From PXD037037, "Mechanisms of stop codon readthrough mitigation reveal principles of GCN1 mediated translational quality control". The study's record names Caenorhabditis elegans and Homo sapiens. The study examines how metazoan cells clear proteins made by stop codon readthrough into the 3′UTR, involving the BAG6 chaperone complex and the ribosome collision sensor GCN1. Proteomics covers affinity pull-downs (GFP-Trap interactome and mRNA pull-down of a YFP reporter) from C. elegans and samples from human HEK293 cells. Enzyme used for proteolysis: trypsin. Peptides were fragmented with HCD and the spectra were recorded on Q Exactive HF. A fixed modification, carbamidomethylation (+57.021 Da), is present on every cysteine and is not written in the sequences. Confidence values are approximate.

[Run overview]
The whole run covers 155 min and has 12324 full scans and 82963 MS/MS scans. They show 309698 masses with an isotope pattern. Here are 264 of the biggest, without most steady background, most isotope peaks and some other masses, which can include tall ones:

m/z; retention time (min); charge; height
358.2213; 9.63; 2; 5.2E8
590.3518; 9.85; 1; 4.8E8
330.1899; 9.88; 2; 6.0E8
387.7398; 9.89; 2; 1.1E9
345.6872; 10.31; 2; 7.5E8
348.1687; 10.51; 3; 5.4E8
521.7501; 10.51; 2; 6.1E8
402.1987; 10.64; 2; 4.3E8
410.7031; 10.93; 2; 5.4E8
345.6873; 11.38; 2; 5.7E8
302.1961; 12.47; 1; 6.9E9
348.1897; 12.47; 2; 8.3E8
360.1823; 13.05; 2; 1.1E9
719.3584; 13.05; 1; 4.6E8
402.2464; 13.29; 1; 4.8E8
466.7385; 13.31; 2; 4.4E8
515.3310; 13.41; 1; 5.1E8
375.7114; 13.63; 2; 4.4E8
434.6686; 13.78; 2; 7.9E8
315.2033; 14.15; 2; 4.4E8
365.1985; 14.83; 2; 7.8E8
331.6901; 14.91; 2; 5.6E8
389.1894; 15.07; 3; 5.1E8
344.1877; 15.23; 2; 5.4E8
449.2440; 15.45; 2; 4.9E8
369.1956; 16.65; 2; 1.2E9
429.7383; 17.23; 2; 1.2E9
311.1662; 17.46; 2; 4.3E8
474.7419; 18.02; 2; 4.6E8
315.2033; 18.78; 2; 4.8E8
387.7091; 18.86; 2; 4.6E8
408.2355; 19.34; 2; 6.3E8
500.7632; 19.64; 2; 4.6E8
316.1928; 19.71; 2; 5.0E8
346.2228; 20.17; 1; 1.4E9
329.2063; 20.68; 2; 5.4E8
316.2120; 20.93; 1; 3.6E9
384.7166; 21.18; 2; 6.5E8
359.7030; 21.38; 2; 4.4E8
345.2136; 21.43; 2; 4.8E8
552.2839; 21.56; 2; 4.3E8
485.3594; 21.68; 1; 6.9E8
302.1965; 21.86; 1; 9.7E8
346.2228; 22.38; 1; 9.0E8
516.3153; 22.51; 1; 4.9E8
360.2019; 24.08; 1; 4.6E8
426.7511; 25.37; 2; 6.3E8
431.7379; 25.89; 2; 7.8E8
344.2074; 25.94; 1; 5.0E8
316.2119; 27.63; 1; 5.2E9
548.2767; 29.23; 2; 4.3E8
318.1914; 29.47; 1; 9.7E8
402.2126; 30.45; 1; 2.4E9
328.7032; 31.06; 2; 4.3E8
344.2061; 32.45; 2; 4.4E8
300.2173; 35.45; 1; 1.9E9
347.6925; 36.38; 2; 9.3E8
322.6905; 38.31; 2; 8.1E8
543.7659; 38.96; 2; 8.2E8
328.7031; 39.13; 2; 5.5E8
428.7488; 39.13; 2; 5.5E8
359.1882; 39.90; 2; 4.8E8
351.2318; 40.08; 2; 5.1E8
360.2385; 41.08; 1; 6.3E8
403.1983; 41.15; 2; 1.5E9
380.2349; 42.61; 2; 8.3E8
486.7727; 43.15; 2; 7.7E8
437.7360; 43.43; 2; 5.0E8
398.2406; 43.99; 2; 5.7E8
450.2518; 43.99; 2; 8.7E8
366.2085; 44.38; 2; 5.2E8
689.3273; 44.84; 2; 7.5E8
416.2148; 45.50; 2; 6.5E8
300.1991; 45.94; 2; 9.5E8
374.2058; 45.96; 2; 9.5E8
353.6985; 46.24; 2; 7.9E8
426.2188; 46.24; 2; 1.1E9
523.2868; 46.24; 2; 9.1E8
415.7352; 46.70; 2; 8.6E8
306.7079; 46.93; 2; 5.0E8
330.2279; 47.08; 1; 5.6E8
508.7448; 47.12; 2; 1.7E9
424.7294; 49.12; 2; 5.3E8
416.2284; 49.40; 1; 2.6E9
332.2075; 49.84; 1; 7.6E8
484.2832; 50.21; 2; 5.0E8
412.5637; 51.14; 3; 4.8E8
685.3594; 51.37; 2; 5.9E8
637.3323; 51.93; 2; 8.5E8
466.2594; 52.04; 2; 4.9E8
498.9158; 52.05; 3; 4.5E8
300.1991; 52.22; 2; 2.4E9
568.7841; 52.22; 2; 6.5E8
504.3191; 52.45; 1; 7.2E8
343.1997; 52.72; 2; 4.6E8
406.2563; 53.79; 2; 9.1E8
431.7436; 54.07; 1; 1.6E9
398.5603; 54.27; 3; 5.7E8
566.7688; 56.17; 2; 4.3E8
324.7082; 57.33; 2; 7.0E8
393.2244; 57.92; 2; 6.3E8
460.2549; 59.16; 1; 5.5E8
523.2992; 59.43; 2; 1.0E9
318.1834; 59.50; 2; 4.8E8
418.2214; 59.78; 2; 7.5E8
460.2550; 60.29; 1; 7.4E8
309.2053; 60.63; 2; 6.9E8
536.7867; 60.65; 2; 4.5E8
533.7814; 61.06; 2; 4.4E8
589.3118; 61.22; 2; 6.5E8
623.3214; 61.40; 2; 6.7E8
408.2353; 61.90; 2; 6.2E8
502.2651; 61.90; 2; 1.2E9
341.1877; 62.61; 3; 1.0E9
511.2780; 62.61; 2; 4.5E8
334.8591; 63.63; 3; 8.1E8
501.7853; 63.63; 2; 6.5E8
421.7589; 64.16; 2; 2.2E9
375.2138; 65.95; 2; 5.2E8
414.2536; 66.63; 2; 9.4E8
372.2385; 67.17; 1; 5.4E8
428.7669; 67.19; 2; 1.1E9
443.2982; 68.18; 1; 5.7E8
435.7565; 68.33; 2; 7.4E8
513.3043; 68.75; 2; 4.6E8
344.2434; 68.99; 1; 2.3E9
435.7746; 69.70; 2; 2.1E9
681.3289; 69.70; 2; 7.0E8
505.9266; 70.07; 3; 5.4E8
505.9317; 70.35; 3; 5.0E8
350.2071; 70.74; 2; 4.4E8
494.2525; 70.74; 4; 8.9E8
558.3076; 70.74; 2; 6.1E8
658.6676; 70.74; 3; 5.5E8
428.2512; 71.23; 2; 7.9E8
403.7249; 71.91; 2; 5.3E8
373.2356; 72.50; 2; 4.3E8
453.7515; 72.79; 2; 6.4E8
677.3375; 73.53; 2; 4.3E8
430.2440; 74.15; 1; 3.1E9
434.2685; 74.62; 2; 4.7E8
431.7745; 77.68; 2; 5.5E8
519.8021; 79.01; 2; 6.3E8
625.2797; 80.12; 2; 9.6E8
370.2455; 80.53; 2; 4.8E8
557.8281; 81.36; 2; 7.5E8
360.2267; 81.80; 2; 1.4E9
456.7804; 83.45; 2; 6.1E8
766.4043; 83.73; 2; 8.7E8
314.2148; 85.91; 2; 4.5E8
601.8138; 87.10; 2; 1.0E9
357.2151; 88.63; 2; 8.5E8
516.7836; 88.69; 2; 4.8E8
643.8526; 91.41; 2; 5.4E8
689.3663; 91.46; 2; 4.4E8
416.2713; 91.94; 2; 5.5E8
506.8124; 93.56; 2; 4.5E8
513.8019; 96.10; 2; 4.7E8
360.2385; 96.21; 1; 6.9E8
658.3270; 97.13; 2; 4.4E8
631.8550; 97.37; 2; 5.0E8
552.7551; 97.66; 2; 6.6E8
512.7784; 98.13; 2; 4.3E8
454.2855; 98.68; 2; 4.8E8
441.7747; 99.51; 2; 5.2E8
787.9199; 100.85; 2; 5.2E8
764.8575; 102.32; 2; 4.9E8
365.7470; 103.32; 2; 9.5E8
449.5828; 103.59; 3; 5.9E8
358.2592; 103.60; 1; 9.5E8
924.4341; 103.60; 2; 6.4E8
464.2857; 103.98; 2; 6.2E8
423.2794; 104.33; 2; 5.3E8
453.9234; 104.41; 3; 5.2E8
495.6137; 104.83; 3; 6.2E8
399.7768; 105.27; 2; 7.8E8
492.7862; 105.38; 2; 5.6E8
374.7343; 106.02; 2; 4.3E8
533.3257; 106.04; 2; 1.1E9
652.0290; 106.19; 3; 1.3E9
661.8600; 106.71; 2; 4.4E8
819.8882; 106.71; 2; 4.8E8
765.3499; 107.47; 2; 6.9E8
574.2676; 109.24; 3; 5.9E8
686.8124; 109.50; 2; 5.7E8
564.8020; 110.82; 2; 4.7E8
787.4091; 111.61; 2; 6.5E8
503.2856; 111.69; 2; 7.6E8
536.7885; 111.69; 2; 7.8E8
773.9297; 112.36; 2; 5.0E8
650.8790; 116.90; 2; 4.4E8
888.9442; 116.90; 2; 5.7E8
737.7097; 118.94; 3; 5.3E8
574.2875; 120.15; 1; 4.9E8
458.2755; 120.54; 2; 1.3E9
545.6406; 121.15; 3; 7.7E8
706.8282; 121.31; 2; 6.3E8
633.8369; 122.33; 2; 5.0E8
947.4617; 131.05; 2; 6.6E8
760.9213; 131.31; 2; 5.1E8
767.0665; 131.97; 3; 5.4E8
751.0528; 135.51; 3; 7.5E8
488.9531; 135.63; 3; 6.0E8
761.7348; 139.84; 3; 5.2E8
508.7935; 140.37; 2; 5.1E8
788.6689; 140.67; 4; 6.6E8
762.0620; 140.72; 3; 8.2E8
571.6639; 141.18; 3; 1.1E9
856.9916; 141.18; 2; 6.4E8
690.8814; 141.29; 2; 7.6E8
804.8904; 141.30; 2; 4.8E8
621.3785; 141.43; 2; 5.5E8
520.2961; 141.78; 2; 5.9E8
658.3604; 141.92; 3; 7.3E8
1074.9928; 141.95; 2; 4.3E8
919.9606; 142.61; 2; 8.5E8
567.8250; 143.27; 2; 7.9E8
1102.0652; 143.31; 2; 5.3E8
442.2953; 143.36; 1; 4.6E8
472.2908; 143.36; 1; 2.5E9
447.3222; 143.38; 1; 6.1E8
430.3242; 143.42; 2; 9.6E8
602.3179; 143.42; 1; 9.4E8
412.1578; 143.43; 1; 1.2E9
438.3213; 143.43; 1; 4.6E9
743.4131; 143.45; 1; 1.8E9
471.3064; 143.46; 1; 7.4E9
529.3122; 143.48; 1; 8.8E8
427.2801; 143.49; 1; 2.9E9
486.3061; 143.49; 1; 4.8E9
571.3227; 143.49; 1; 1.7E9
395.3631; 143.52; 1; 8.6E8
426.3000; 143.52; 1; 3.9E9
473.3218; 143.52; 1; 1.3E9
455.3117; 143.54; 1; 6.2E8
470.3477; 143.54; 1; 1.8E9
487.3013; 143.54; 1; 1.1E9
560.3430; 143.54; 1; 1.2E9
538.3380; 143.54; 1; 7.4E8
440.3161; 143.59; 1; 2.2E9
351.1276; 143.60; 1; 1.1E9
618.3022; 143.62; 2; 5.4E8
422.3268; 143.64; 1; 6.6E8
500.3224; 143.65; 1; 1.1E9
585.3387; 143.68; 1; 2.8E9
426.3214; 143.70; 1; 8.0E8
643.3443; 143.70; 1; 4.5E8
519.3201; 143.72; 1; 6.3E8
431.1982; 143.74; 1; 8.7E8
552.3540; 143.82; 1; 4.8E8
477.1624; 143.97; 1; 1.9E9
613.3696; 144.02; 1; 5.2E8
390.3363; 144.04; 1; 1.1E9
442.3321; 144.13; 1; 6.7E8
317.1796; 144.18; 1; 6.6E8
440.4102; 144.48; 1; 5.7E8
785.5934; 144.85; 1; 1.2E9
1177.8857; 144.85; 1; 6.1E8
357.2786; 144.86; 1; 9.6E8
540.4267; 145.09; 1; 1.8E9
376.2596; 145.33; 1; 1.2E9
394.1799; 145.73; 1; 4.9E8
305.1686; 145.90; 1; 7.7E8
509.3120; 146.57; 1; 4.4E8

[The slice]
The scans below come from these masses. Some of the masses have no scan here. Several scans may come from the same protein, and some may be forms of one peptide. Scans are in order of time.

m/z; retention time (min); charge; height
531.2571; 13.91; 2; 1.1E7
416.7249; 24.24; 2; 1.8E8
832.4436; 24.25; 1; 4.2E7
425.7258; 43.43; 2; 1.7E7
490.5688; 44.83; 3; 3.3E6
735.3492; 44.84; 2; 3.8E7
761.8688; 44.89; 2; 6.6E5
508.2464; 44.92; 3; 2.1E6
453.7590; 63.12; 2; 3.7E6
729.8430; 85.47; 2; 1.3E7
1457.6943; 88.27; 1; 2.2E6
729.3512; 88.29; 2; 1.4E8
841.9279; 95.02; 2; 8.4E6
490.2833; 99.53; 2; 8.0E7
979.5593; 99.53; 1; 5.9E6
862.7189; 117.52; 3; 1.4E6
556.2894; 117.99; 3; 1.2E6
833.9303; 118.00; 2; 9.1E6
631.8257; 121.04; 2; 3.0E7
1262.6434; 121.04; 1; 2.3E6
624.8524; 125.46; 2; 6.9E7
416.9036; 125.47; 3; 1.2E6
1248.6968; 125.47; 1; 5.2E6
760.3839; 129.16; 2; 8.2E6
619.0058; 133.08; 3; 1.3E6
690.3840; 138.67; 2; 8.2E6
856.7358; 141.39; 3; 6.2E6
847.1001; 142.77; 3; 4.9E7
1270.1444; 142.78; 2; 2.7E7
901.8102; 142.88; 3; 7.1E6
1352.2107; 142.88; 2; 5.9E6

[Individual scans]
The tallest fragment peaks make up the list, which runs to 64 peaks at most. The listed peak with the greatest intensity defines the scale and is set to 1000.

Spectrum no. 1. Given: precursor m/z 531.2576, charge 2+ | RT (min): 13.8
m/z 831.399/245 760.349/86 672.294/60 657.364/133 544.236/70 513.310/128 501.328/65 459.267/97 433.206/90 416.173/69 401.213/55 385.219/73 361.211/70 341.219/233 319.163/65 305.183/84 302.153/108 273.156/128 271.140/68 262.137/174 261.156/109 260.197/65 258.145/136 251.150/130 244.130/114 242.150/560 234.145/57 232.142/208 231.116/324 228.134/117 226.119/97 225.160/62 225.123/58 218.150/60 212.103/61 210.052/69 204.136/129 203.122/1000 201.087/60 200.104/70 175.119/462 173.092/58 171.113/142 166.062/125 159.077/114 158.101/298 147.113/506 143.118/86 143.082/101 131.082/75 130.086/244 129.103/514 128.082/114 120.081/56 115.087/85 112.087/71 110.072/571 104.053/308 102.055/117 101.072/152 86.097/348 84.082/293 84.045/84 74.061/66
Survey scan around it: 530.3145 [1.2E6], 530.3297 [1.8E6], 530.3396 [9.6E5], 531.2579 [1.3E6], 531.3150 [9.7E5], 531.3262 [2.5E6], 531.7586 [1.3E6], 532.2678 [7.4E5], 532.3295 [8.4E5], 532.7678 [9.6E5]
Matched peaks:
ion	m/z
y1 +K	147.11
y2 +G	204.14
y3 +N(deam)	319.16
y4 +N	433.21
y7 +AQQ	760.35
y8 +A	831.40
b2 +MV	231.12
b3 +A	302.15
y1-H2O	129.10
y1-NH3	130.09
y4-NH3	416.17
y5-NH3	544.24
y6-NH3	672.29
a2	203.12
int VAA	242.15
int AAQ	271.14
immonium Q-NH3	84.05
immonium K-NH3	84.08
immonium Q	101.07
immonium M	104.05
Possible sequences: {"MVAAQQNN(deam)GK": "98%"}
Protein: VWFA domain-containing protein (CELE_T19D12.4, O76836)

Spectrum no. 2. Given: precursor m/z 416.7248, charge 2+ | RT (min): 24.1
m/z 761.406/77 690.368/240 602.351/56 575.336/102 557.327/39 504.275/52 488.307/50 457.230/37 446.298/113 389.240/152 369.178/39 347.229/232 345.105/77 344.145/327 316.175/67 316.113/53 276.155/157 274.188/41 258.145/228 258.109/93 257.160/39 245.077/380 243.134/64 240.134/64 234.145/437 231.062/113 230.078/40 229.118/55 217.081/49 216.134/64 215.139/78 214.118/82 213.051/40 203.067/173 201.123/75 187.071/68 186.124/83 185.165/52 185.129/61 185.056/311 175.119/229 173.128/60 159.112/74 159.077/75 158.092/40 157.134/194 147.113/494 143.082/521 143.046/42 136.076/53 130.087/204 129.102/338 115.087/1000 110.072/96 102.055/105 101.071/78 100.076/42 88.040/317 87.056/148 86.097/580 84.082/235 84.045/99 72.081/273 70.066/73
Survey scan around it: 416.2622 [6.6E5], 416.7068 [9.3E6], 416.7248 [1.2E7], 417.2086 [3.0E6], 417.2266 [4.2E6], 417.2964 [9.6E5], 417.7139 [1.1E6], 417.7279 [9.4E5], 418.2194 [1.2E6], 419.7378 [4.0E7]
Matched peaks:
ion	m/z
y1 +K	147.11
y2 +S	234.15
y3 +I	347.23
y4 +V	446.30
y5 +E	575.34
y6 +D	690.37
y7 +A	761.41
b2 +AA	143.08
b3 +D	258.11
y1-H2O	129.10
y1-NH3	130.09
y2-H2O	216.13
y4-NH3++	215.14
y5-H2O	557.33
a2	115.09
int AD-CO	159.08
int IS-CO	173.13
int AD	187.07
int IS	201.12
int DE-CO	217.08
int EV	229.12
int DE	245.08
int ADE	316.11
int DEV	344.15
int DEVI	457.23
immonium V	72.08
immonium E-H2O	84.05
immonium K-NH3	84.08
immonium L/I	86.10
immonium D	88.04
immonium E	102.06
Possible sequences: {"AADEVISK": "99%"}
Protein: VWFA domain-containing protein (CELE_T19D12.4, O76836)

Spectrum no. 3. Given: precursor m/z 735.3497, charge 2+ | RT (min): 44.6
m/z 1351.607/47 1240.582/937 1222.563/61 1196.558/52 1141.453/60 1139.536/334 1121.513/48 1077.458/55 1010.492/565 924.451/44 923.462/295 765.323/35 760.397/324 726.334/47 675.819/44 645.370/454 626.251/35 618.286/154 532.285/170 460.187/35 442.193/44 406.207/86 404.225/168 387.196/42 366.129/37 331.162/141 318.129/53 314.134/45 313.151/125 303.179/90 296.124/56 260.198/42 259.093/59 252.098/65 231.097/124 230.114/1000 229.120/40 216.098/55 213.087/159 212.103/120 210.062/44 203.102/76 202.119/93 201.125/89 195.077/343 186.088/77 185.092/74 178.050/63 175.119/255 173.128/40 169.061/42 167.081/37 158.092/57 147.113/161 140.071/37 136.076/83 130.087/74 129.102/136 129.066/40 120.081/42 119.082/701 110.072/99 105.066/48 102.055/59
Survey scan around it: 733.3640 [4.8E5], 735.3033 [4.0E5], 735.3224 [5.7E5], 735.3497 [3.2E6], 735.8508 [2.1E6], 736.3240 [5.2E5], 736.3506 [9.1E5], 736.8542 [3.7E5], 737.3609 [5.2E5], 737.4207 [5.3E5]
Matched peaks:
ion	m/z
y1 +R	175.12
y2 +Q	303.18
y3 +T	404.23
y4 +Q	532.29
y5 +L	645.37
y6 +D	760.40
y7 +Y	923.46
y8 +S	1010.49
y9 +E	1139.54
y10 +T	1240.58
b2 +TQ	230.11
b3 +T	331.16
y1-NH3	158.09
y3-NH3	387.20
y10-H2O	1222.56
y11-NH3	1351.61
y11-H2O++	675.82
b2-H2O	212.10
b2-NH3	213.09
b3-H2O	313.15
b3-NH3	314.13
b4-H2O	442.19
a2	202.12
int DL-CO	201.13
int TE-CO	203.10
int DL	229.12
int TE	231.10
int TES	318.13
int SYD	366.13
immonium E	102.06
immonium Y	136.08
Possible sequences: {"TQTESYDLQTQR": "99%"}
Protein: VWFA domain-containing protein (CELE_T19D12.4, O76836)

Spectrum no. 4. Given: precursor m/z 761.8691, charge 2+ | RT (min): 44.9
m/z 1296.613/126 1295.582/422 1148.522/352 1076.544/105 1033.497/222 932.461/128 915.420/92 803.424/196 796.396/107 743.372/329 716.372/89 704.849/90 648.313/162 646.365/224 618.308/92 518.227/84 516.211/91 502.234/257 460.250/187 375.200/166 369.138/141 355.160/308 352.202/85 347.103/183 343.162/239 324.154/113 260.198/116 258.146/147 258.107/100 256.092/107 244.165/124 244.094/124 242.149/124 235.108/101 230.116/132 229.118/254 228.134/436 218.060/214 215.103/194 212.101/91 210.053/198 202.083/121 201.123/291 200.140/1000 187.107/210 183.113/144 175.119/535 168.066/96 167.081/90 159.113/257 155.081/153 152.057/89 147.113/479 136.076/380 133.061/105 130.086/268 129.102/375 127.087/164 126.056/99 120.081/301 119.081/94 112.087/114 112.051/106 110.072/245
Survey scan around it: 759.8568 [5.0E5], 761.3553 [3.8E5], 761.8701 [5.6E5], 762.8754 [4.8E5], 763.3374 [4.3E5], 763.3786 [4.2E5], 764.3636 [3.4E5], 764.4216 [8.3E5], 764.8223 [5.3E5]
Matched peaks:
ion	m/z
y1 +K	147.11
y6	716.37
y7 +S	803.42
y8 +E	932.46
y9 +T	1033.50
y10 +D	1148.52
y11 +F	1295.58
y11++	648.31
y12++ +L	704.85
b2 +NL	228.13
b3 +F	375.20
y1-H2O	129.10
y1-NH3	130.09
y8-NH3	915.42
a2	200.14
immonium R-NH3	112.09
immonium F	120.08
Possible sequences: {"NLFDTESNANRNK": "99%"}
Protein: VWFA domain-containing protein (CELE_T19D12.4, O76836)

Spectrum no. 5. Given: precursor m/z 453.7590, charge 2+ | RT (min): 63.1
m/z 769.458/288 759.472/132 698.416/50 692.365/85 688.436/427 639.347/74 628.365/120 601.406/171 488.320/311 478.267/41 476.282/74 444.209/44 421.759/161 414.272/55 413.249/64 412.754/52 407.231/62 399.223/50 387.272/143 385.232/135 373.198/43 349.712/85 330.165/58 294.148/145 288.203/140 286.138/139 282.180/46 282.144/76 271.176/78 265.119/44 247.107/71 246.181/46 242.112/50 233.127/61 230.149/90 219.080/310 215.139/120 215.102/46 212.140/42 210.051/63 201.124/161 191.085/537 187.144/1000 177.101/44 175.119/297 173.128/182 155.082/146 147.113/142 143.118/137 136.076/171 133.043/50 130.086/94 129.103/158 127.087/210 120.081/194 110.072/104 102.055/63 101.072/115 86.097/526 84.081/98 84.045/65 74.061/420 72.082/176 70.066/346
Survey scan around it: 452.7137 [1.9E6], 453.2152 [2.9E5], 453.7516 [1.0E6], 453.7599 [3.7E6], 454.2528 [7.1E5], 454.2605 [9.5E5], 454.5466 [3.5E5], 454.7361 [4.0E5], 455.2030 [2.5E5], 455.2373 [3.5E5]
Matched peaks:
ion	m/z
y1 +R	175.12
y2 +I	288.20
y3 +V	387.27
y4 +T	488.32
y5 +L	601.41
y6 +S	688.44
y7 +A	759.47
b2 +M(ox)A	219.08
y2-NH3	271.18
b2-CH4SO	155.08
b3-CH4SO	242.11
a2	191.09
prec-CH4SO++	421.76
immonium V	72.08
immonium T	74.06
immonium L/I	86.10
Possible sequences: {"M(ox)ASLTVIR": "99%"}
Protein: VWFA domain-containing protein (CELE_T19D12.4, O76836)

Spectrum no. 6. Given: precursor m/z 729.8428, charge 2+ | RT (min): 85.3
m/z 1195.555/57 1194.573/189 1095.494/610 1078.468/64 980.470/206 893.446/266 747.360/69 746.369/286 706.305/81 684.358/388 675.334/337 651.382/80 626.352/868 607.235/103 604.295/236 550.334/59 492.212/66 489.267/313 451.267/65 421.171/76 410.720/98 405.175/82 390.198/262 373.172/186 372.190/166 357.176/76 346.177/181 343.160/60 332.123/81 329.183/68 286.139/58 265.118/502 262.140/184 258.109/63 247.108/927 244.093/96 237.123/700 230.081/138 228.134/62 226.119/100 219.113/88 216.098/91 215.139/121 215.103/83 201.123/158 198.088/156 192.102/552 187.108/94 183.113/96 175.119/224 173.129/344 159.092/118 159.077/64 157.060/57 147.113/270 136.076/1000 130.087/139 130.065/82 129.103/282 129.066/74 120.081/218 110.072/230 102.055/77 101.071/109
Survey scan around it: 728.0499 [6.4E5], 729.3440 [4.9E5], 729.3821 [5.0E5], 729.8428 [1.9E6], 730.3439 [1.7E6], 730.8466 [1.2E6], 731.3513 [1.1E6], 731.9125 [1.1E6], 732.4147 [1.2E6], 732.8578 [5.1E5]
Matched peaks:
ion	m/z
y1 +K	147.11
y2 +D	262.14
y3 +Q	390.20
y4 +V	489.27
y5 +D	604.30
y6 +A	675.33
y7 +A	746.37
y8 +F	893.45
y9 +S	980.47
y10 +N(deam)	1095.49
y11 +V	1194.57
b2 +YT	265.12
y1-H2O	129.10
y1-NH3	130.09
y3-H2O	372.19
y3-NH3	373.17
y10-NH3	1078.47
b2-H2O	247.11
b3-H2O	346.18
a2	237.12
int TV-CO	173.13
int TV-H2O	183.11
int VN(deam)-CO	187.11
int TV	201.12
int VN(deam)	215.10
int QD-CO	216.10
int FA	219.11
int VQ	228.13
int QD	244.09
int AAD	258.11
int ADV	286.14
int DVQ	343.16
int AADV	357.18
int FAAD	405.18
int N(deam)SFA	421.17
immonium Q	101.07
immonium F	120.08
immonium Y	136.08
Possible sequences: {"YTVN(deam)SFAADVQDK": "99%"}
Protein: VWFA domain-containing protein (CELE_T19D12.4, O76836)

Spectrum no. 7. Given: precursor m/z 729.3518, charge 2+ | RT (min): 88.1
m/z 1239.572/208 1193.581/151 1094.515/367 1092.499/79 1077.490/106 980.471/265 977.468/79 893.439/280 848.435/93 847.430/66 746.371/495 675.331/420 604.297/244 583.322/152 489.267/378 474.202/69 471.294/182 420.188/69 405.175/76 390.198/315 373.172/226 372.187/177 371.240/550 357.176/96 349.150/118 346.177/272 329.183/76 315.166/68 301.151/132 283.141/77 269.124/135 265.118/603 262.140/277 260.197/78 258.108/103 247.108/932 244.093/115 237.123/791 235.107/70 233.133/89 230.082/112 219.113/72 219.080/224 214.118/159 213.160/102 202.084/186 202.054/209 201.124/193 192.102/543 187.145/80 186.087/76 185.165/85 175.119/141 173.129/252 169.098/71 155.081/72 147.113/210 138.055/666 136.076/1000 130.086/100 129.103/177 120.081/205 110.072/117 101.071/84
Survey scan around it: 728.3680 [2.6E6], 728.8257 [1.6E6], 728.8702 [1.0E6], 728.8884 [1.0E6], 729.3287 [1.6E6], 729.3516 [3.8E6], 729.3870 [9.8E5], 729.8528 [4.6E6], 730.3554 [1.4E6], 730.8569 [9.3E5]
Against scan 6, the neutral mass is about 0.98 Da lighter. Recurring here: scan 6's y2, y3, y4, y5, y6, y7, y8 and y9. Moved by the same mass: that scan's y10 to 1094.52, y11 to 1193.58.
Matched peaks:
ion	m/z
y1 +K	147.11
y2 +D	262.14
y3 +Q	390.20
y4 +V	489.27
y5 +D	604.30
y6 +A	675.33
y7 +A	746.37
y8 +F	893.44
y9 +S	980.47
y10 +N	1094.52
y11 +V	1193.58
b2 +YT	265.12
y1-H2O	129.10
y1-NH3	130.09
y3-H2O	372.19
y3-NH3	373.17
y10-NH3	1077.49
b2-H2O	247.11
b3-H2O	346.18
a2	237.12
int TV-CO	173.13
int TV	201.12
int NS	202.08
int VN	214.12
int FA	219.11
int SF	235.11
int QD	244.09
int AAD	258.11
int VNS-H2O	283.14
int VNS	301.15
int TVN	315.17
int NSF	349.15
int AADV	357.18
int FAAD	405.18
int NSFA	420.19
immonium Q	101.07
immonium F	120.08
immonium Y	136.08
Possible sequences: {"YTVNSFAADVQDK": "99%"}
Protein: VWFA domain-containing protein (CELE_T19D12.4, O76836)

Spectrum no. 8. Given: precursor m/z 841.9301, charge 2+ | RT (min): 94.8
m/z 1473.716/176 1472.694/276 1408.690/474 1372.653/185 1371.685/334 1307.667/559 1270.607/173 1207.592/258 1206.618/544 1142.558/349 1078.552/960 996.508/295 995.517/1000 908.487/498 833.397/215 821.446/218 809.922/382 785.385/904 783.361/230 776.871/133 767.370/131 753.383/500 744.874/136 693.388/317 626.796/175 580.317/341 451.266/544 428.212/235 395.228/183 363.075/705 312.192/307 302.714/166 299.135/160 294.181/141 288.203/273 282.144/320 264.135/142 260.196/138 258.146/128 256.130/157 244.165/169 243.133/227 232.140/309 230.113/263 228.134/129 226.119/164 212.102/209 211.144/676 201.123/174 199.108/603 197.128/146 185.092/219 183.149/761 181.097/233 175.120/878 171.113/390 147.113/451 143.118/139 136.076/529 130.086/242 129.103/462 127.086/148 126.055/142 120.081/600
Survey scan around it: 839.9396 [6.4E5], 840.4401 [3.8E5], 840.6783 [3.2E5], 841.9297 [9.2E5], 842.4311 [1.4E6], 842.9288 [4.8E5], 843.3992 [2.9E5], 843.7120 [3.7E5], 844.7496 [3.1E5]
Matched peaks:
ion	m/z
y1 +R	175.12
y2 +L	288.20
y3 +Y	451.27
y4 +E	580.32
y5 +L	693.39
y6 +Q	821.45
y7 +S	908.49
y8 +S	995.52
y9 +M(ox)	1142.56
y10 +Q	1270.61
y12 +TT	1472.69
y13++ +P	785.39
b2 +LP	211.14
b3 +T	312.19
y9-CH4SO	1078.55
y10-CH4SO	1206.62
y10-H2O++	626.80
y11-CH4SO	1307.67
y13-CH4SO++	753.38
y13-NH3++	776.87
b3-H2O	294.18
b4-H2O	395.23
a2	183.15
prec-CH4SO++	809.92
prec-NH3++	833.40
int PT-CO	171.11
int PT-H2O	181.10
int PT	199.11
int TQ-H2O	212.10
int TQ	230.11
int LE	243.13
int PTTQ	428.21
immonium Y	136.08
Possible sequences: {"LPTTQM(ox)SSQLEYLR": "99%"}
Protein: VWFA domain-containing protein (CELE_T19D12.4, O76836)

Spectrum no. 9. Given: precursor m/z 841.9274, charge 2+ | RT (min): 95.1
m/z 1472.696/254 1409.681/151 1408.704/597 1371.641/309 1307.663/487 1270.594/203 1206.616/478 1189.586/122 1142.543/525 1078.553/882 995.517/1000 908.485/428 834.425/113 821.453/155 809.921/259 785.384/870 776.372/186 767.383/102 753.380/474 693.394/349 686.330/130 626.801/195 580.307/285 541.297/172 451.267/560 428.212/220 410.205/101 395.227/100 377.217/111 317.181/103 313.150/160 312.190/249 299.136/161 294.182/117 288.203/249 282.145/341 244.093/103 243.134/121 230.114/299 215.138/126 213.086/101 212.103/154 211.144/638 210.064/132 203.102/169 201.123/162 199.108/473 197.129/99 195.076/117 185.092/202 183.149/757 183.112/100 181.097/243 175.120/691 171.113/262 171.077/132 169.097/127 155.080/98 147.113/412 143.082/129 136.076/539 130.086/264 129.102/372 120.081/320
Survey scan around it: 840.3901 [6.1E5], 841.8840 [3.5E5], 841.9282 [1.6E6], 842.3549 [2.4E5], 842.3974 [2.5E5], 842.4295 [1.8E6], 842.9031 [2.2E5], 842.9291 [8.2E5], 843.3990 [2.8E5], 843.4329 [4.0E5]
Same precursor as scan 8 and at about the same time. Shared peaks include scan 8's y5, y6, y7, y8, y9, y10, y12 and y13++.
Matched peaks:
ion	m/z
y1 +R	175.12
y2 +L	288.20
y3 +Y	451.27
y4 +E	580.31
y5 +L	693.39
y6 +Q	821.45
y7 +S	908.49
y8 +S	995.52
y9 +M(ox)	1142.54
y10 +Q	1270.59
y11 +T	1371.64
y11++	686.33
y12 +T	1472.70
y13++ +P	785.38
b2 +LP	211.14
b3 +T	312.19
b5 +TQ	541.30
y9-CH4SO	1078.55
y10-CH4SO	1206.62
y10-H2O++	626.80
y11-CH4SO	1307.66
y12-CH4SO	1408.70
y13-CH4SO++	753.38
y13-H2O++	776.37
b3-H2O	294.18
b4-H2O	395.23
a2	183.15
prec-CH4SO++	809.92
int PT-CO	171.11
int PT-H2O	181.10
int TT-H2O	185.09
int PT	199.11
int TT	203.10
int TQ-H2O	212.10
int LE-CO	215.14
int TQ	230.11
int LE	243.13
int PTTQ	428.21
immonium Y	136.08
Possible sequences: {"LPTTQM(ox)SSQLEYLR": "99%"}
Protein: VWFA domain-containing protein (CELE_T19D12.4, O76836)

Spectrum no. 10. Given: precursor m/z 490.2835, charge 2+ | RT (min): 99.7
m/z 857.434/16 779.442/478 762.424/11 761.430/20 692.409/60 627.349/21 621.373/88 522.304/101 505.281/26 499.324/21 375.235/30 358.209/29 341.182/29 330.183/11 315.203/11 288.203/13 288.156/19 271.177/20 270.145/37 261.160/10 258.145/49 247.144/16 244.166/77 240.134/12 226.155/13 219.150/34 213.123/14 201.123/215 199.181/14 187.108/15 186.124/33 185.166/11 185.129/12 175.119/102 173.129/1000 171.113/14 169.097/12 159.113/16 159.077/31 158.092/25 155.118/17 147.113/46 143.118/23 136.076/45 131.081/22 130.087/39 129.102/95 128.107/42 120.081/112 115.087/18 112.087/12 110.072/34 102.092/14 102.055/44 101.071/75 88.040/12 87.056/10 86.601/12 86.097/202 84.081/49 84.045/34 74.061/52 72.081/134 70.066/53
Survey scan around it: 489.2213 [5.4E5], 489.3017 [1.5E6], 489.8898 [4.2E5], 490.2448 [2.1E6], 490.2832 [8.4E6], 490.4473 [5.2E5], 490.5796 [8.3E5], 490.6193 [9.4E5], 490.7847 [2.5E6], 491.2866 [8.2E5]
Matched peaks:
ion	m/z
y1 +R	175.12
y2 +L	288.20
y3 +S	375.24
y4 +F	522.30
y5 +V	621.37
y6 +A	692.41
y7 +S	779.44
b2 +TV	201.12
b3 +S	288.16
y1-NH3	158.09
y2-NH3	271.18
y3-NH3	358.21
y4-NH3	505.28
y7-H2O	761.43
b3-H2O	270.15
b4-H2O	341.18
a1	74.06
a2	173.13
int SA-CO	131.08
int AV-CO	143.12
int SA	159.08
int VS-CO	159.11
int VS-H2O	169.10
int AV	171.11
int VS	187.11
int VF-CO	219.15
int VSA-H2O	240.13
int VF	247.14
int VSA	258.15
immonium V	72.08
immonium L/I	86.10
immonium R-NH3	112.09
immonium F	120.08
Possible sequences: {"TVSAVFSLR": "99%"}
Protein: VWFA domain-containing protein (CELE_T19D12.4, O76836)

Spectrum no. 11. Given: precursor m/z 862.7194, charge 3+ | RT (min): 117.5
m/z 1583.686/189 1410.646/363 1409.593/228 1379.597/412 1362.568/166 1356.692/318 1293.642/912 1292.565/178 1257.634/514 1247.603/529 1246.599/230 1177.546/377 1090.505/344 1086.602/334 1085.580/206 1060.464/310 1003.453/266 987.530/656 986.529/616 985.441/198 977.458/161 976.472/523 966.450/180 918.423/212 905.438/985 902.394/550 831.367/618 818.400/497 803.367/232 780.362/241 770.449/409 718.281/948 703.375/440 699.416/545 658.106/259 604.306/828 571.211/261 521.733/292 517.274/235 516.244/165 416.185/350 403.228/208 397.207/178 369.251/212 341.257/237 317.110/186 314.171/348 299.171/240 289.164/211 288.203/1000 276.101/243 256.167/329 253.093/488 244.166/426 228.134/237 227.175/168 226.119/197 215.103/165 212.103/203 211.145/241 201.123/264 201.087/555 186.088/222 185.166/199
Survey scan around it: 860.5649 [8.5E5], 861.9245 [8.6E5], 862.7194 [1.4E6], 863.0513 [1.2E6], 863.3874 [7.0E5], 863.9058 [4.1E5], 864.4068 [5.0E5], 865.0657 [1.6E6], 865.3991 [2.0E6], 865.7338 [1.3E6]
Matched peaks:
ion	m/z
y2 +LR	288.20
y3 +D	403.23
y4 +N	517.27
y5 +S	604.31
y6 +V	703.38
y7 +D	818.40
y8 +S	905.44
y9 +A	976.47
y10 +N	1090.51
y11 +S	1177.55
y12 +D	1292.57
y13 +S	1379.60
y15 +GF	1583.69
b2 +HD	253.09
b6	571.21
b7 +F	718.28
b8 +L	831.37
b8++	416.19
b9 +A	902.39
b10 +T	1003.45
b11 +G	1060.46
b14 +FSD	1409.59
y13-NH3	1362.57
b10-H2O	985.44
b11-H2O++	521.73
a8	803.37
int NA	186.09
int DV	215.10
int DSN	317.11
Possible sequences: {"HDSSSGFLATGFSDSNASDVSNDLR": "99%"}
Protein: VWFA domain-containing protein (CELE_T19D12.4, O76836)

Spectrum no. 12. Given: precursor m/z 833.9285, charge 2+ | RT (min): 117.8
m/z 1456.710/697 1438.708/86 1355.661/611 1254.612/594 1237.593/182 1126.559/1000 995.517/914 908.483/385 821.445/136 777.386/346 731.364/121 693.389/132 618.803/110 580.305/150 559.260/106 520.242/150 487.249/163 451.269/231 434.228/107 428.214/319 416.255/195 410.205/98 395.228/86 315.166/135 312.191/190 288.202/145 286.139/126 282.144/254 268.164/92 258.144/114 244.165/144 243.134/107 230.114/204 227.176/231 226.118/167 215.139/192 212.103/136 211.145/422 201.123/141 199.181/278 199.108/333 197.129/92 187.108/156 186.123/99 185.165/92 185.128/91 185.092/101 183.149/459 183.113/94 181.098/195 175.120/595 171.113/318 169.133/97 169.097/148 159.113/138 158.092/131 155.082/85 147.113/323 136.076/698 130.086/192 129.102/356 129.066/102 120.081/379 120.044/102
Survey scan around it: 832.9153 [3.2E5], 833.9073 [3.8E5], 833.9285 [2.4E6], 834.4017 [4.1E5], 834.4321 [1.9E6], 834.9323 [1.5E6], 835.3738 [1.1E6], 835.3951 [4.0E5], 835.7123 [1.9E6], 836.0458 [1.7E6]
Against scan 9, the neutral mass is about 16.00 Da lighter. Shared peaks include scan 9's y1, y2, y3, y4, y5, y6, y7 and y8. Moved by the same mass, divided by the ion's charge: that scan's y9 to 1126.56, y10 to 1254.61, y11 to 1355.66, y12 to 1456.71, y13++ to 777.39.
Matched peaks:
ion	m/z
y1 +R	175.12
y2 +L	288.20
y3 +Y	451.27
y4 +E	580.31
y5 +L	693.39
y6 +Q	821.45
y7 +S	908.48
y8 +S	995.52
y9 +M	1126.56
y10 +Q	1254.61
y11 +T	1355.66
y12 +T	1456.71
y13++ +P	777.39
b2 +LP	211.15
b3 +T	312.19
y1-NH3	158.09
y10-NH3	1237.59
y10-H2O++	618.80
y12-H2O	1438.71
b4-H2O	395.23
a2	183.15
int PT-CO	171.11
int PT-H2O	181.10
int PT	199.11
int TQ-H2O	212.10
int LE-CO	215.14
int TQ	230.11
int LE	243.13
int PTTQ	428.21
immonium Y	136.08
Possible sequences: {"LPTTQMSSQLEYLR": "99%"}
Protein: VWFA domain-containing protein (CELE_T19D12.4, O76836)

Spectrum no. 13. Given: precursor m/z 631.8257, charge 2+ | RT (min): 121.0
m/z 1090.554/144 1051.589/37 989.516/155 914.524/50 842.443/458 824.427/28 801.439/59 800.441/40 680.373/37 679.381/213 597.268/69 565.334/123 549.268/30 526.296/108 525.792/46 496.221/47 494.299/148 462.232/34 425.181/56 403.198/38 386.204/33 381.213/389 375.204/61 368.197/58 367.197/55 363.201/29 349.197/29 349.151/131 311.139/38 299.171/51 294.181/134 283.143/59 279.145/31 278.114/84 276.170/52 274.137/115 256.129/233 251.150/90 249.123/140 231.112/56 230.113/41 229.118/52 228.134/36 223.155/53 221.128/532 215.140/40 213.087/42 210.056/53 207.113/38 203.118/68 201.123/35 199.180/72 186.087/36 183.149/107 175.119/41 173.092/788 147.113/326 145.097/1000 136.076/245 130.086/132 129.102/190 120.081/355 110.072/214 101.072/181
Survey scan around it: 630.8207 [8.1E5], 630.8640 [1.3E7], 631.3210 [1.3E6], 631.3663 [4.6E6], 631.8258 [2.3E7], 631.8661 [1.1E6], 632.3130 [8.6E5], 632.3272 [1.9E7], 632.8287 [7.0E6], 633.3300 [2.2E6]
Matched peaks:
ion	m/z
y1 +K	147.11
y2 +F	294.18
y3 +S	381.21
y4 +L	494.30
y5 +A	565.33
y6 +N	679.38
y7 +Y	842.44
y8 +F	989.52
y9 +T	1090.55
b2 +TA	173.09
b3 +T	274.14
y1-H2O	129.10
y1-NH3	130.09
y2-H2O	276.17
y3-H2O	363.20
y7-H2O	824.43
b3-H2O	256.13
b4-H2O	403.20
a2	145.10
int NA	186.09
int LS	201.12
int TF-CO	221.13
int TF-H2O	231.11
int TF	249.12
int YN	278.11
int FY-CO	283.14
int NAL	299.17
int FY	311.14
int YNA	349.15
int NALS	386.20
int FYN	425.18
int YNAL	462.23
int FYNA	496.22
immonium F	120.08
immonium Y	136.08
Possible sequences: {"TATFYNALSFK": "99%"}
Protein: VWFA domain-containing protein (CELE_T19D12.4, O76836)

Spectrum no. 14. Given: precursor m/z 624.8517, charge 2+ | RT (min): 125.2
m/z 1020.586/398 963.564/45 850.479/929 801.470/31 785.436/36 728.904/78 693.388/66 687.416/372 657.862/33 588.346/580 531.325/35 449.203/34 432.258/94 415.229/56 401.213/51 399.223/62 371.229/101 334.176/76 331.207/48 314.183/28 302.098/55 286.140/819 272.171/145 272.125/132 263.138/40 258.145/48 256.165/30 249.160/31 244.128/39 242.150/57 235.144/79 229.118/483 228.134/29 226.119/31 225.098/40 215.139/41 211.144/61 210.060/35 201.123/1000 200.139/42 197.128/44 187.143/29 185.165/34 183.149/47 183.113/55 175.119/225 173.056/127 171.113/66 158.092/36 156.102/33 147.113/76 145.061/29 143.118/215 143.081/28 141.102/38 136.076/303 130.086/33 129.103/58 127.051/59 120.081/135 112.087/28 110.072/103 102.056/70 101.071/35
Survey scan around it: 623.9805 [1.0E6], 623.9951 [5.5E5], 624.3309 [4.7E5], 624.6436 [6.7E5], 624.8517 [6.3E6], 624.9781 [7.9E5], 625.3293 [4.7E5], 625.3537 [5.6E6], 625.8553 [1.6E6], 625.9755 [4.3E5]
Matched peaks:
ion	m/z
y1 +R	175.12
y3 +GV	331.21
y4 +T	432.26
y5 +V	531.33
y6 +G	588.35
y7 +V	687.42
y8 +Y	850.48
y9 +I	963.56
y10 +G	1020.59
b2 +DI	229.12
b3 +G	286.14
b4 +I	399.22
y1-NH3	158.09
y3-NH3	314.18
y4-NH3	415.23
a2	201.12
a3	258.15
a4	371.23
int IG-CO	143.12
int IG	171.11
int YV-CO	235.14
int VGV	256.17
int YV	263.14
int GIY	334.18
immonium R-NH3	112.09
immonium Y	136.08
Possible sequences: {"DIGIYVGVTGVR": "99%"}
Protein: VWFA domain-containing protein (CELE_T19D12.4, O76836)

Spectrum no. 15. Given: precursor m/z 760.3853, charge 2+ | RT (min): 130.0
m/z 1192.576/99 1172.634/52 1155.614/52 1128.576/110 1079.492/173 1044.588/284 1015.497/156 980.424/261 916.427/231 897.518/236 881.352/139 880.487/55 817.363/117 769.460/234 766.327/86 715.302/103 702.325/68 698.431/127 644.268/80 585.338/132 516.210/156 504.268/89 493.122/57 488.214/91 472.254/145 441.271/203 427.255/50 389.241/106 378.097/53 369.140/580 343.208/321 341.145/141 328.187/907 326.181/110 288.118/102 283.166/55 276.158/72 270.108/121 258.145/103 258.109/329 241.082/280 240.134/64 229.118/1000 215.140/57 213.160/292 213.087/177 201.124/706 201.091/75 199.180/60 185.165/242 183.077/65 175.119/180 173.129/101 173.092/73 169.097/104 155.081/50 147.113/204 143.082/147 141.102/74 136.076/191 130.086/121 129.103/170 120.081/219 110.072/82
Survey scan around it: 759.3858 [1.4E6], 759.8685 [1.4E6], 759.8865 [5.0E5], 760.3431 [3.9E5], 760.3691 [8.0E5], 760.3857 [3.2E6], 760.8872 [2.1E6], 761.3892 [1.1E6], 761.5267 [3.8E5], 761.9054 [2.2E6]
Matched peaks:
ion	m/z
y1 +K	147.11
y2 +E	276.16
y3 +L	389.24
y4 +D	504.27
y6 +M(ox)D	766.33
y7 +D	881.35
y8 +V	980.42
y9 +V	1079.49
y10 +L	1192.58
b2 +DI	229.12
b3 +V	328.19
b4 +L	441.27
y1-H2O	129.10
y1-NH3	130.09
y2-H2O	258.15
y7-CH4SO	817.36
y8-CH4SO	916.43
y9-CH4SO	1015.50
y10-CH4SO	1128.58
a2	201.12
int DM(ox)D	378.10
int LVVD	427.26
int DM(ox)DD	493.12
Possible sequences: {"DIVLVVDM(ox)DDLEK": "99%"}
Protein: VWFA domain-containing protein (CELE_T19D12.4, O76836)

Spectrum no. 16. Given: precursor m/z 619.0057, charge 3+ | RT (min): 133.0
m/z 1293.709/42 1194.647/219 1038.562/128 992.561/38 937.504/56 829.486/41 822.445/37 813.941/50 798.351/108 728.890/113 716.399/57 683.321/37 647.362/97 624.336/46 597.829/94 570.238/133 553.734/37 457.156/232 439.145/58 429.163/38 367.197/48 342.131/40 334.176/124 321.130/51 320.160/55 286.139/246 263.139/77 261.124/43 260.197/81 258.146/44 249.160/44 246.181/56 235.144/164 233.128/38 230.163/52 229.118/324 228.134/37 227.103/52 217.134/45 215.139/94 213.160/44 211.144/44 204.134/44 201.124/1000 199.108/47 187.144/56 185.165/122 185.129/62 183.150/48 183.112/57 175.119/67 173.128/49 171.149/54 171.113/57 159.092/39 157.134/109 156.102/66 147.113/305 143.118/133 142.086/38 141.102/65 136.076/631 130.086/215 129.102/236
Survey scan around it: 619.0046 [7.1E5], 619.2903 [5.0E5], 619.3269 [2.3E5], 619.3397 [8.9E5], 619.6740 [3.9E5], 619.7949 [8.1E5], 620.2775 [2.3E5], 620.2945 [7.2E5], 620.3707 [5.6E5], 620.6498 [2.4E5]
Relative to scan 14, this peptide measures about 606.31 Da heavier. Shared peaks include scan 14's b2 and b3. Shifted by that mass: scan 14's y3 to 937.50 (y8 here), y4 to 1038.56 (y9 here), y6 to 1194.65 (y11 here), y7 to 1293.71 (y12 here).
Matched peaks:
ion	m/z
y1 +K	147.11
y2 +L	260.20
y8	937.50
y9 +T	1038.56
y11 +GV	1194.65
y11++	597.83
y12 +V	1293.71
y12++	647.36
y13++ +Y	728.89
y15++ +GI	813.94
b2 +DI	229.12
b3 +G	286.14
y1-H2O	129.10
y1-NH3	130.09
a2	201.12
a3	258.15
int IG-CO	143.12
int IG	171.11
int YV-CO	235.14
int YV	263.14
int YVG	320.16
int GIY	334.18
immonium Y	136.08
Possible sequences: {"DIGIYVGVTGVRDSYLK": "99%"}
Protein: VWFA domain-containing protein (CELE_T19D12.4, O76836)

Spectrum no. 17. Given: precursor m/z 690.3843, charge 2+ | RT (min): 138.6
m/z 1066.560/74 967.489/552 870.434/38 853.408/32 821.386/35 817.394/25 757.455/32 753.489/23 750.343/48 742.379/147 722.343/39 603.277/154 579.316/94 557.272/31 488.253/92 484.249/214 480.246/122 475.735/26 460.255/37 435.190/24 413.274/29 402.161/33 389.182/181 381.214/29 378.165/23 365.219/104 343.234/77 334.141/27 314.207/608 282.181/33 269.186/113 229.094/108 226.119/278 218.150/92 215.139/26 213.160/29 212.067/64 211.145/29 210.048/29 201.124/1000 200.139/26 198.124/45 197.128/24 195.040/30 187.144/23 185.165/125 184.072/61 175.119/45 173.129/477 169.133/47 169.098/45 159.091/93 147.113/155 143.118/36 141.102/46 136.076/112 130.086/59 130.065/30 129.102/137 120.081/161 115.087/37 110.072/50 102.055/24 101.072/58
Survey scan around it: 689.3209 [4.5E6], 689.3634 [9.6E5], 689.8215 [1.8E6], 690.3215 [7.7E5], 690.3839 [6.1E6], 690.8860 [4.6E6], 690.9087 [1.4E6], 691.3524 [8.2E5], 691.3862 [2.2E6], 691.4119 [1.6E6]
Matched peaks:
ion	m/z
y1 +K	147.11
y2 +A	218.15
y3 +F	365.22
y4 +D	480.25
y5 +V	579.32
y6 +Y	742.38
y7 +Q	870.43
y8 +P	967.49
y8++	484.25
y9 +V	1066.56
b2 +SL	201.12
b3 +I	314.21
b4 +V	413.27
y1-H2O	129.10
y1-NH3	130.09
y2-H2O	200.14
y7-NH3	853.41
y8-NH3++	475.74
a2	173.13
int VP-CO	169.13
int IV-CO	185.17
int VP	197.13
int PQ-CO	198.12
int IV	213.16
int PQ	226.12
int DFA	334.14
int YVD	378.17
int PQY	389.18
int VPQY	488.25
int PQYVD	603.28
int PQYVDF	750.34
immonium Q	101.07
immonium F	120.08
immonium Y	136.08
Possible sequences: {"SLIVPQYVDFAK": "99%"}
Protein: VWFA domain-containing protein (CELE_T19D12.4, O76836)

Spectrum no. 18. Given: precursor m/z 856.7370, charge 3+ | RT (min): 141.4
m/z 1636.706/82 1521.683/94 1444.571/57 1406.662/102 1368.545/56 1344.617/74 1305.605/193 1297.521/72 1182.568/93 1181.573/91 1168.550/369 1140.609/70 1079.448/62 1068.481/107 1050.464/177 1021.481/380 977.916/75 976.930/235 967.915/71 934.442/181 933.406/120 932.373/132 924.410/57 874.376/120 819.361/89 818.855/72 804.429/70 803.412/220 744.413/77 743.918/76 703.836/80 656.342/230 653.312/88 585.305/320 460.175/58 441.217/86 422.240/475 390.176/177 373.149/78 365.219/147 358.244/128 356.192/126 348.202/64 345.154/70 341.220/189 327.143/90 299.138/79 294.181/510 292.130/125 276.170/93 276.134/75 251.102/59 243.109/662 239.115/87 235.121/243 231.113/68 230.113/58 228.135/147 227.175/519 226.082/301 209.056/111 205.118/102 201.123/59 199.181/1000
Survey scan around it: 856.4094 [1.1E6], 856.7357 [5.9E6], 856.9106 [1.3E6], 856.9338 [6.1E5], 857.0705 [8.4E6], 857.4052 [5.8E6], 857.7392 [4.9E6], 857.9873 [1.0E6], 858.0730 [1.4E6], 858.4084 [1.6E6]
Matched peaks:
ion	m/z
y2 +FK	294.18
y3 +A	365.22
y4 +G	422.24
y5 +Y	585.31
y6 +A	656.34
y7 +F	803.41
y8 +M	934.44
y9 +S	1021.48
y10 +F	1168.55
y11 +H	1305.61
y11++	653.31
y12 +T	1406.66
y12++	703.84
y13 +D	1521.68
y14 +D	1636.71
y14++	818.86
y16++ +TQ	933.41
y17++ +S	976.93
y18++ +F	1050.46
b2 +LL	227.18
b3 +N	341.22
b7	804.43
y2-H2O	276.17
y16-H2O++	924.41
y17-H2O++	967.92
a2	199.18
int LN	228.14
int TQ	230.11
int TH	239.12
int NQ	243.11
int QF	276.13
int AYG	292.13
int LNQ	356.19
int NQF	390.18
y14++ iso1	819.36
Possible sequences: {"LLNQFSTQDDTHFSMFAYGAFK": "99%"}
Protein: VWFA domain-containing protein (CELE_T19D12.4, O76836)

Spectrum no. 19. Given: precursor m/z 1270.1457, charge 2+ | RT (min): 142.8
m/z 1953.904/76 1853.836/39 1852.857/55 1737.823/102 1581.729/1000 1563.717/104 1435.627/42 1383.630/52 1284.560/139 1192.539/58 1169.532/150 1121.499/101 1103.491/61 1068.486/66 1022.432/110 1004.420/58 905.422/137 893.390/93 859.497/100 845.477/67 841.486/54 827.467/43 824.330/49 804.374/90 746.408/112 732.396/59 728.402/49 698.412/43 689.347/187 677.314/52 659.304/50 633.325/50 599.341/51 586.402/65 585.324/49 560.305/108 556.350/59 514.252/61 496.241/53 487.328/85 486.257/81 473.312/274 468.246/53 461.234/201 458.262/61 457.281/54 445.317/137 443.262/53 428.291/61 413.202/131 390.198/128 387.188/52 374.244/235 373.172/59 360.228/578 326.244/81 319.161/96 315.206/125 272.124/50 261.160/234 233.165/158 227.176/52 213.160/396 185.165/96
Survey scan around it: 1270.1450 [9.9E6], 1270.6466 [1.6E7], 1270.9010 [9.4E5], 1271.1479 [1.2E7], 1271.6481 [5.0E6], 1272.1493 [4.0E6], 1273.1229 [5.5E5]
Matched peaks:
ion	m/z
y3 +GDK	319.16
y4 +A	390.20
y5 +A	461.23
y6 +V	560.31
y7 +E	689.35
y8 +D	804.37
y9 +T	905.42
y10 +Y	1068.49
y11 +T	1169.53
y12 +D	1284.56
y13 +V	1383.63
y15 +PT	1581.73
y17 +GV	1737.82
y18 +D	1852.86
y19 +T	1953.90
b2 +VL	213.16
b3 +F	360.23
b4 +I	473.31
b5 +L	586.40
b8 +TDG	859.50
y4-NH3	373.17
y15-H2O	1563.72
b8-H2O	841.49
a2	185.17
a4	445.32
int IL	227.18
int LF-CO	233.17
int LF	261.16
int DGV	272.12
int LFI	374.24
int LTDG	387.19
int PTVD	413.20
int LFIL	487.33
int PTVDT	514.25
int PTVDTY	677.31
Possible sequences: {"VLFILTDGVPTVDTYTDEVAAGDK": "99%"}
Protein: VWFA domain-containing protein (CELE_T19D12.4, O76836)

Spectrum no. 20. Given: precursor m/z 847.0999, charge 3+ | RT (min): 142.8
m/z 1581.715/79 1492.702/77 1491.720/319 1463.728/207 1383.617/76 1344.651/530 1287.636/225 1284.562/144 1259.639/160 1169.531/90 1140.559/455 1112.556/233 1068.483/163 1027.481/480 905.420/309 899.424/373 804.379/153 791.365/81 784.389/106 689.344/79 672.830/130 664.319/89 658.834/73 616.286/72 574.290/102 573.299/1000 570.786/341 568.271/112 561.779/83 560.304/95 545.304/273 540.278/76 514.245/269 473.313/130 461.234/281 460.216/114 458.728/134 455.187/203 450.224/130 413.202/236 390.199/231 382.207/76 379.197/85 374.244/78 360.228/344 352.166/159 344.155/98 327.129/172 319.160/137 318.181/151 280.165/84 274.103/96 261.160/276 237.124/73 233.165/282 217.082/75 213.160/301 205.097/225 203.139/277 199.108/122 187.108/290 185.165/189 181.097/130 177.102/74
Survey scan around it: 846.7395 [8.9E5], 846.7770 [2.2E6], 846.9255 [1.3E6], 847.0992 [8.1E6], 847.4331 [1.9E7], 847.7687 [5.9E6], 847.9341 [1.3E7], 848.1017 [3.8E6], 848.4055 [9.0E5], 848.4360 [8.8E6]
Same neutral mass as scan 19, at another charge and at about the same time. Shared peaks include scan 19's y7, y8, y9, y10, y11, y12, y13 and y15.
Matched peaks:
ion	m/z
y3 +GDK	319.16
y4 +A	390.20
y5 +A	461.23
y6 +V	560.30
y7 +E	689.34
y8 +D	804.38
y9 +T	905.42
y10 +Y	1068.48
y11 +T	1169.53
y12 +D	1284.56
y13 +V	1383.62
y15 +PT	1581.72
y15++	791.37
b2 +VL	213.16
b3 +F	360.23
b4 +I	473.31
a2	185.17
int TDG	274.10
int LFI	374.24
int PTVD	413.20
Possible sequences: {"VLFILTDGVPTVDTYTDEVAAGDK": "99%"}
Protein: VWFA domain-containing protein (CELE_T19D12.4, O76836)

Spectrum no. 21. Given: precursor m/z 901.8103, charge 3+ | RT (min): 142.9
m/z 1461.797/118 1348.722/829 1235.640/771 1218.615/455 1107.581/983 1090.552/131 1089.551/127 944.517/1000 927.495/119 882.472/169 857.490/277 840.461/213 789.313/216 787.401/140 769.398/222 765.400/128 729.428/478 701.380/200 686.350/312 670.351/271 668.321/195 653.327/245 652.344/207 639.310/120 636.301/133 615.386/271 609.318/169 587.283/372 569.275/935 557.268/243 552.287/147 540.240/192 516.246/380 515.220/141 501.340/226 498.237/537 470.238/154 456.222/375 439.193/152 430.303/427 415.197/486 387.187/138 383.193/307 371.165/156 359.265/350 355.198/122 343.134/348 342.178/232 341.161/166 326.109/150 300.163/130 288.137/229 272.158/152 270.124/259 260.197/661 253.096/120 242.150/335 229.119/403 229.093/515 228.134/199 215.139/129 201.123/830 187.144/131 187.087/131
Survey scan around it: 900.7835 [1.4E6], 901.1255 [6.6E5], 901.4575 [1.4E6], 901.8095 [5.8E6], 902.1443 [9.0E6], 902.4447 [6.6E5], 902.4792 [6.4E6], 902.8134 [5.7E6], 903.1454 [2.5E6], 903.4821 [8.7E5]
Matched peaks:
ion	m/z
y2 +LK	260.20
y3 +V	359.27
y4 +A	430.30
y5 +A	501.34
y6 +N	615.39
y7 +N	729.43
y8 +Q	857.49
y9 +S	944.52
y10 +Y	1107.58
y11 +Q	1235.64
y12 +I	1348.72
y13 +I	1461.80
b2 +DL	229.12
b3 +W	415.20
b4 +T	516.25
b5 +A	587.28
b6 +V	686.35
b7 +T	787.40
y8-NH3	840.46
y9-NH3	927.50
y10-NH3	1090.55
y11-NH3	1218.62
y11-H2O++	609.32
b4-H2O	498.24
b5-H2O	569.28
b8-H2O	882.47
a2	201.12
int TL-CO	187.14
int TL	215.14
int LN	228.13
int NN	229.09
int IQ	242.15
int WT-H2O	270.12
int WT	288.14
int LNN	342.18
int NNN	343.13
int NNAA	371.17
int LNNN	456.22
Possible sequences: {"DLWTAVTLNNNIIQYSQNNAAVLK": "99%"}
Protein: VWFA domain-containing protein (CELE_T19D12.4, O76836)

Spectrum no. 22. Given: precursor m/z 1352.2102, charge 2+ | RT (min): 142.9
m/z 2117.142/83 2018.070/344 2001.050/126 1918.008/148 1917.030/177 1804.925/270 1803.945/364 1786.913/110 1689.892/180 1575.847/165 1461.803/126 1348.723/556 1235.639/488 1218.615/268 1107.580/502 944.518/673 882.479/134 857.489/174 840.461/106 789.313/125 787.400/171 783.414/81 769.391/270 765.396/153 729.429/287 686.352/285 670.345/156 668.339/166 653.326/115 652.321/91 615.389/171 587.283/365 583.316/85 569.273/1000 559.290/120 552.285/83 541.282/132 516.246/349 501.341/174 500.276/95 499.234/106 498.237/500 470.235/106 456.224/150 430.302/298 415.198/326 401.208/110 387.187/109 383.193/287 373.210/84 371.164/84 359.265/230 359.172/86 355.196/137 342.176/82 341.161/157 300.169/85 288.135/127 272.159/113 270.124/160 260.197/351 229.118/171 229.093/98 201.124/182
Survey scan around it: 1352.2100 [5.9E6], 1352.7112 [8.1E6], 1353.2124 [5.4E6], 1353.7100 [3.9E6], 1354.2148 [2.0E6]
The same neutral mass as scan 21, at another charge and at about the same time. Shared peaks include scan 21's y6, y7, y8, y9, y10, y11, y12 and y13.
Matched peaks:
ion	m/z
y2 +LK	260.20
y3 +V	359.27
y4 +A	430.30
y5 +A	501.34
y6 +N	615.39
y7 +N	729.43
y8 +Q	857.49
y9 +S	944.52
y10 +Y	1107.58
y11 +Q	1235.64
y12 +I	1348.72
y13 +I	1461.80
y14 +N	1575.85
y15 +N	1689.89
y16 +N	1803.95
y17 +L	1917.03
y18 +T	2018.07
y19 +V	2117.14
b2 +DL	229.12
b3 +W	415.20
b4 +T	516.25
b5 +A	587.28
b6 +V	686.35
b7 +T	787.40
y8-NH3	840.46
y11-NH3	1218.62
y16-NH3	1786.91
y18-NH3	2001.05
b4-H2O	498.24
b5-H2O	569.27
b6-H2O	668.34
b7-H2O	769.39
b8-H2O	882.48
a2	201.12
a5	559.29
int NN	229.09
int WT-H2O	270.12
int TAV	272.16
int WT	288.14
int LW	300.17
int WTA-H2O	341.16
int LNN	342.18
int WTA	359.17
int TAVT	373.21
int LNNN	456.22
Possible sequences: {"DLWTAVTLNNNIIQYSQNNAAVLK": "99%"}
Protein: VWFA domain-containing protein (CELE_T19D12.4, O76836)

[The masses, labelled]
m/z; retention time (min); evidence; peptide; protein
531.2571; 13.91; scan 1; MVAAQQNN(deam)GK; VWFA domain-containing protein (O76836)
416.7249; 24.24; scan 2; AADEVISK; VWFA domain-containing protein (O76836)
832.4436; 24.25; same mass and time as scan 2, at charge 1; AADEVISK; VWFA domain-containing protein (O76836)
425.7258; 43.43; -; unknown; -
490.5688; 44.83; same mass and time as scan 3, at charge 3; TQTESYDLQTQR; VWFA domain-containing protein (O76836)
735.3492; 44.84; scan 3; TQTESYDLQTQR; VWFA domain-containing protein (O76836)
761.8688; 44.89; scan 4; NLFDTESNANRNK; VWFA domain-containing protein (O76836)
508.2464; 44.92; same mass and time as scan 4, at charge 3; NLFDTESNANRNK; VWFA domain-containing protein (O76836)
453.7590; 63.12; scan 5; M(ox)ASLTVIR; VWFA domain-containing protein (O76836)
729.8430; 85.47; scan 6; YTVN(deam)SFAADVQDK; VWFA domain-containing protein (O76836)
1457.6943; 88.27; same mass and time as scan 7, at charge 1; YTVNSFAADVQDK; VWFA domain-containing protein (O76836)
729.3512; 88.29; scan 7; YTVNSFAADVQDK; VWFA domain-containing protein (O76836)
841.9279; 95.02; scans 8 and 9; LPTTQM(ox)SSQLEYLR; VWFA domain-containing protein (O76836)
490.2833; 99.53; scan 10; TVSAVFSLR; VWFA domain-containing protein (O76836)
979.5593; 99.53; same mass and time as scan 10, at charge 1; TVSAVFSLR; VWFA domain-containing protein (O76836)
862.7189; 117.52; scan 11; HDSSSGFLATGFSDSNASDVSNDLR; VWFA domain-containing protein (O76836)
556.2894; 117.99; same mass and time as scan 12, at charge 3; LPTTQMSSQLEYLR; VWFA domain-containing protein (O76836)
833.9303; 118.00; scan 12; LPTTQMSSQLEYLR; VWFA domain-containing protein (O76836)
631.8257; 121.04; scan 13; TATFYNALSFK; VWFA domain-containing protein (O76836)
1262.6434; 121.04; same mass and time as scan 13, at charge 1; TATFYNALSFK; VWFA domain-containing protein (O76836)
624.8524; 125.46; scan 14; DIGIYVGVTGVR; VWFA domain-containing protein (O76836)
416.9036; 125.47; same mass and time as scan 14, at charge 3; DIGIYVGVTGVR; VWFA domain-containing protein (O76836)
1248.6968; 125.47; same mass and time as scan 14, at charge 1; DIGIYVGVTGVR; VWFA domain-containing protein (O76836)
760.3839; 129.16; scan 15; DIVLVVDM(ox)DDLEK; VWFA domain-containing protein (O76836)
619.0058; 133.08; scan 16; DIGIYVGVTGVRDSYLK; VWFA domain-containing protein (O76836)
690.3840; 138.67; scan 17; SLIVPQYVDFAK; VWFA domain-containing protein (O76836)
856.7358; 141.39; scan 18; LLNQFSTQDDTHFSMFAYGAFK; VWFA domain-containing protein (O76836)
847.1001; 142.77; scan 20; VLFILTDGVPTVDTYTDEVAAGDK; VWFA domain-containing protein (O76836)
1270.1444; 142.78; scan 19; VLFILTDGVPTVDTYTDEVAAGDK; VWFA domain-containing protein (O76836)
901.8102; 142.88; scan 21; DLWTAVTLNNNIIQYSQNNAAVLK; VWFA domain-containing protein (O76836)
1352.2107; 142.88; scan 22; DLWTAVTLNNNIIQYSQNNAAVLK; VWFA domain-containing protein (O76836)

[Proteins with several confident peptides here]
- Scans 1, 2, 3, 4, 5, 6, 7, 8, 9, 10, 11, 12, 13, 14, 15, 16, 17, 18, 19, 20, 21 and 22: 17 peptides of VWFA domain-containing protein (CELE_T19D12.4, O76836). These scans cover residues 2-23, 57-81, 88-109, 183-195, 202-209, 257-267, 308-324, 331-338, 360-373, 402-413, 477-513, 739-762 and 811-832 of its 1028 residues.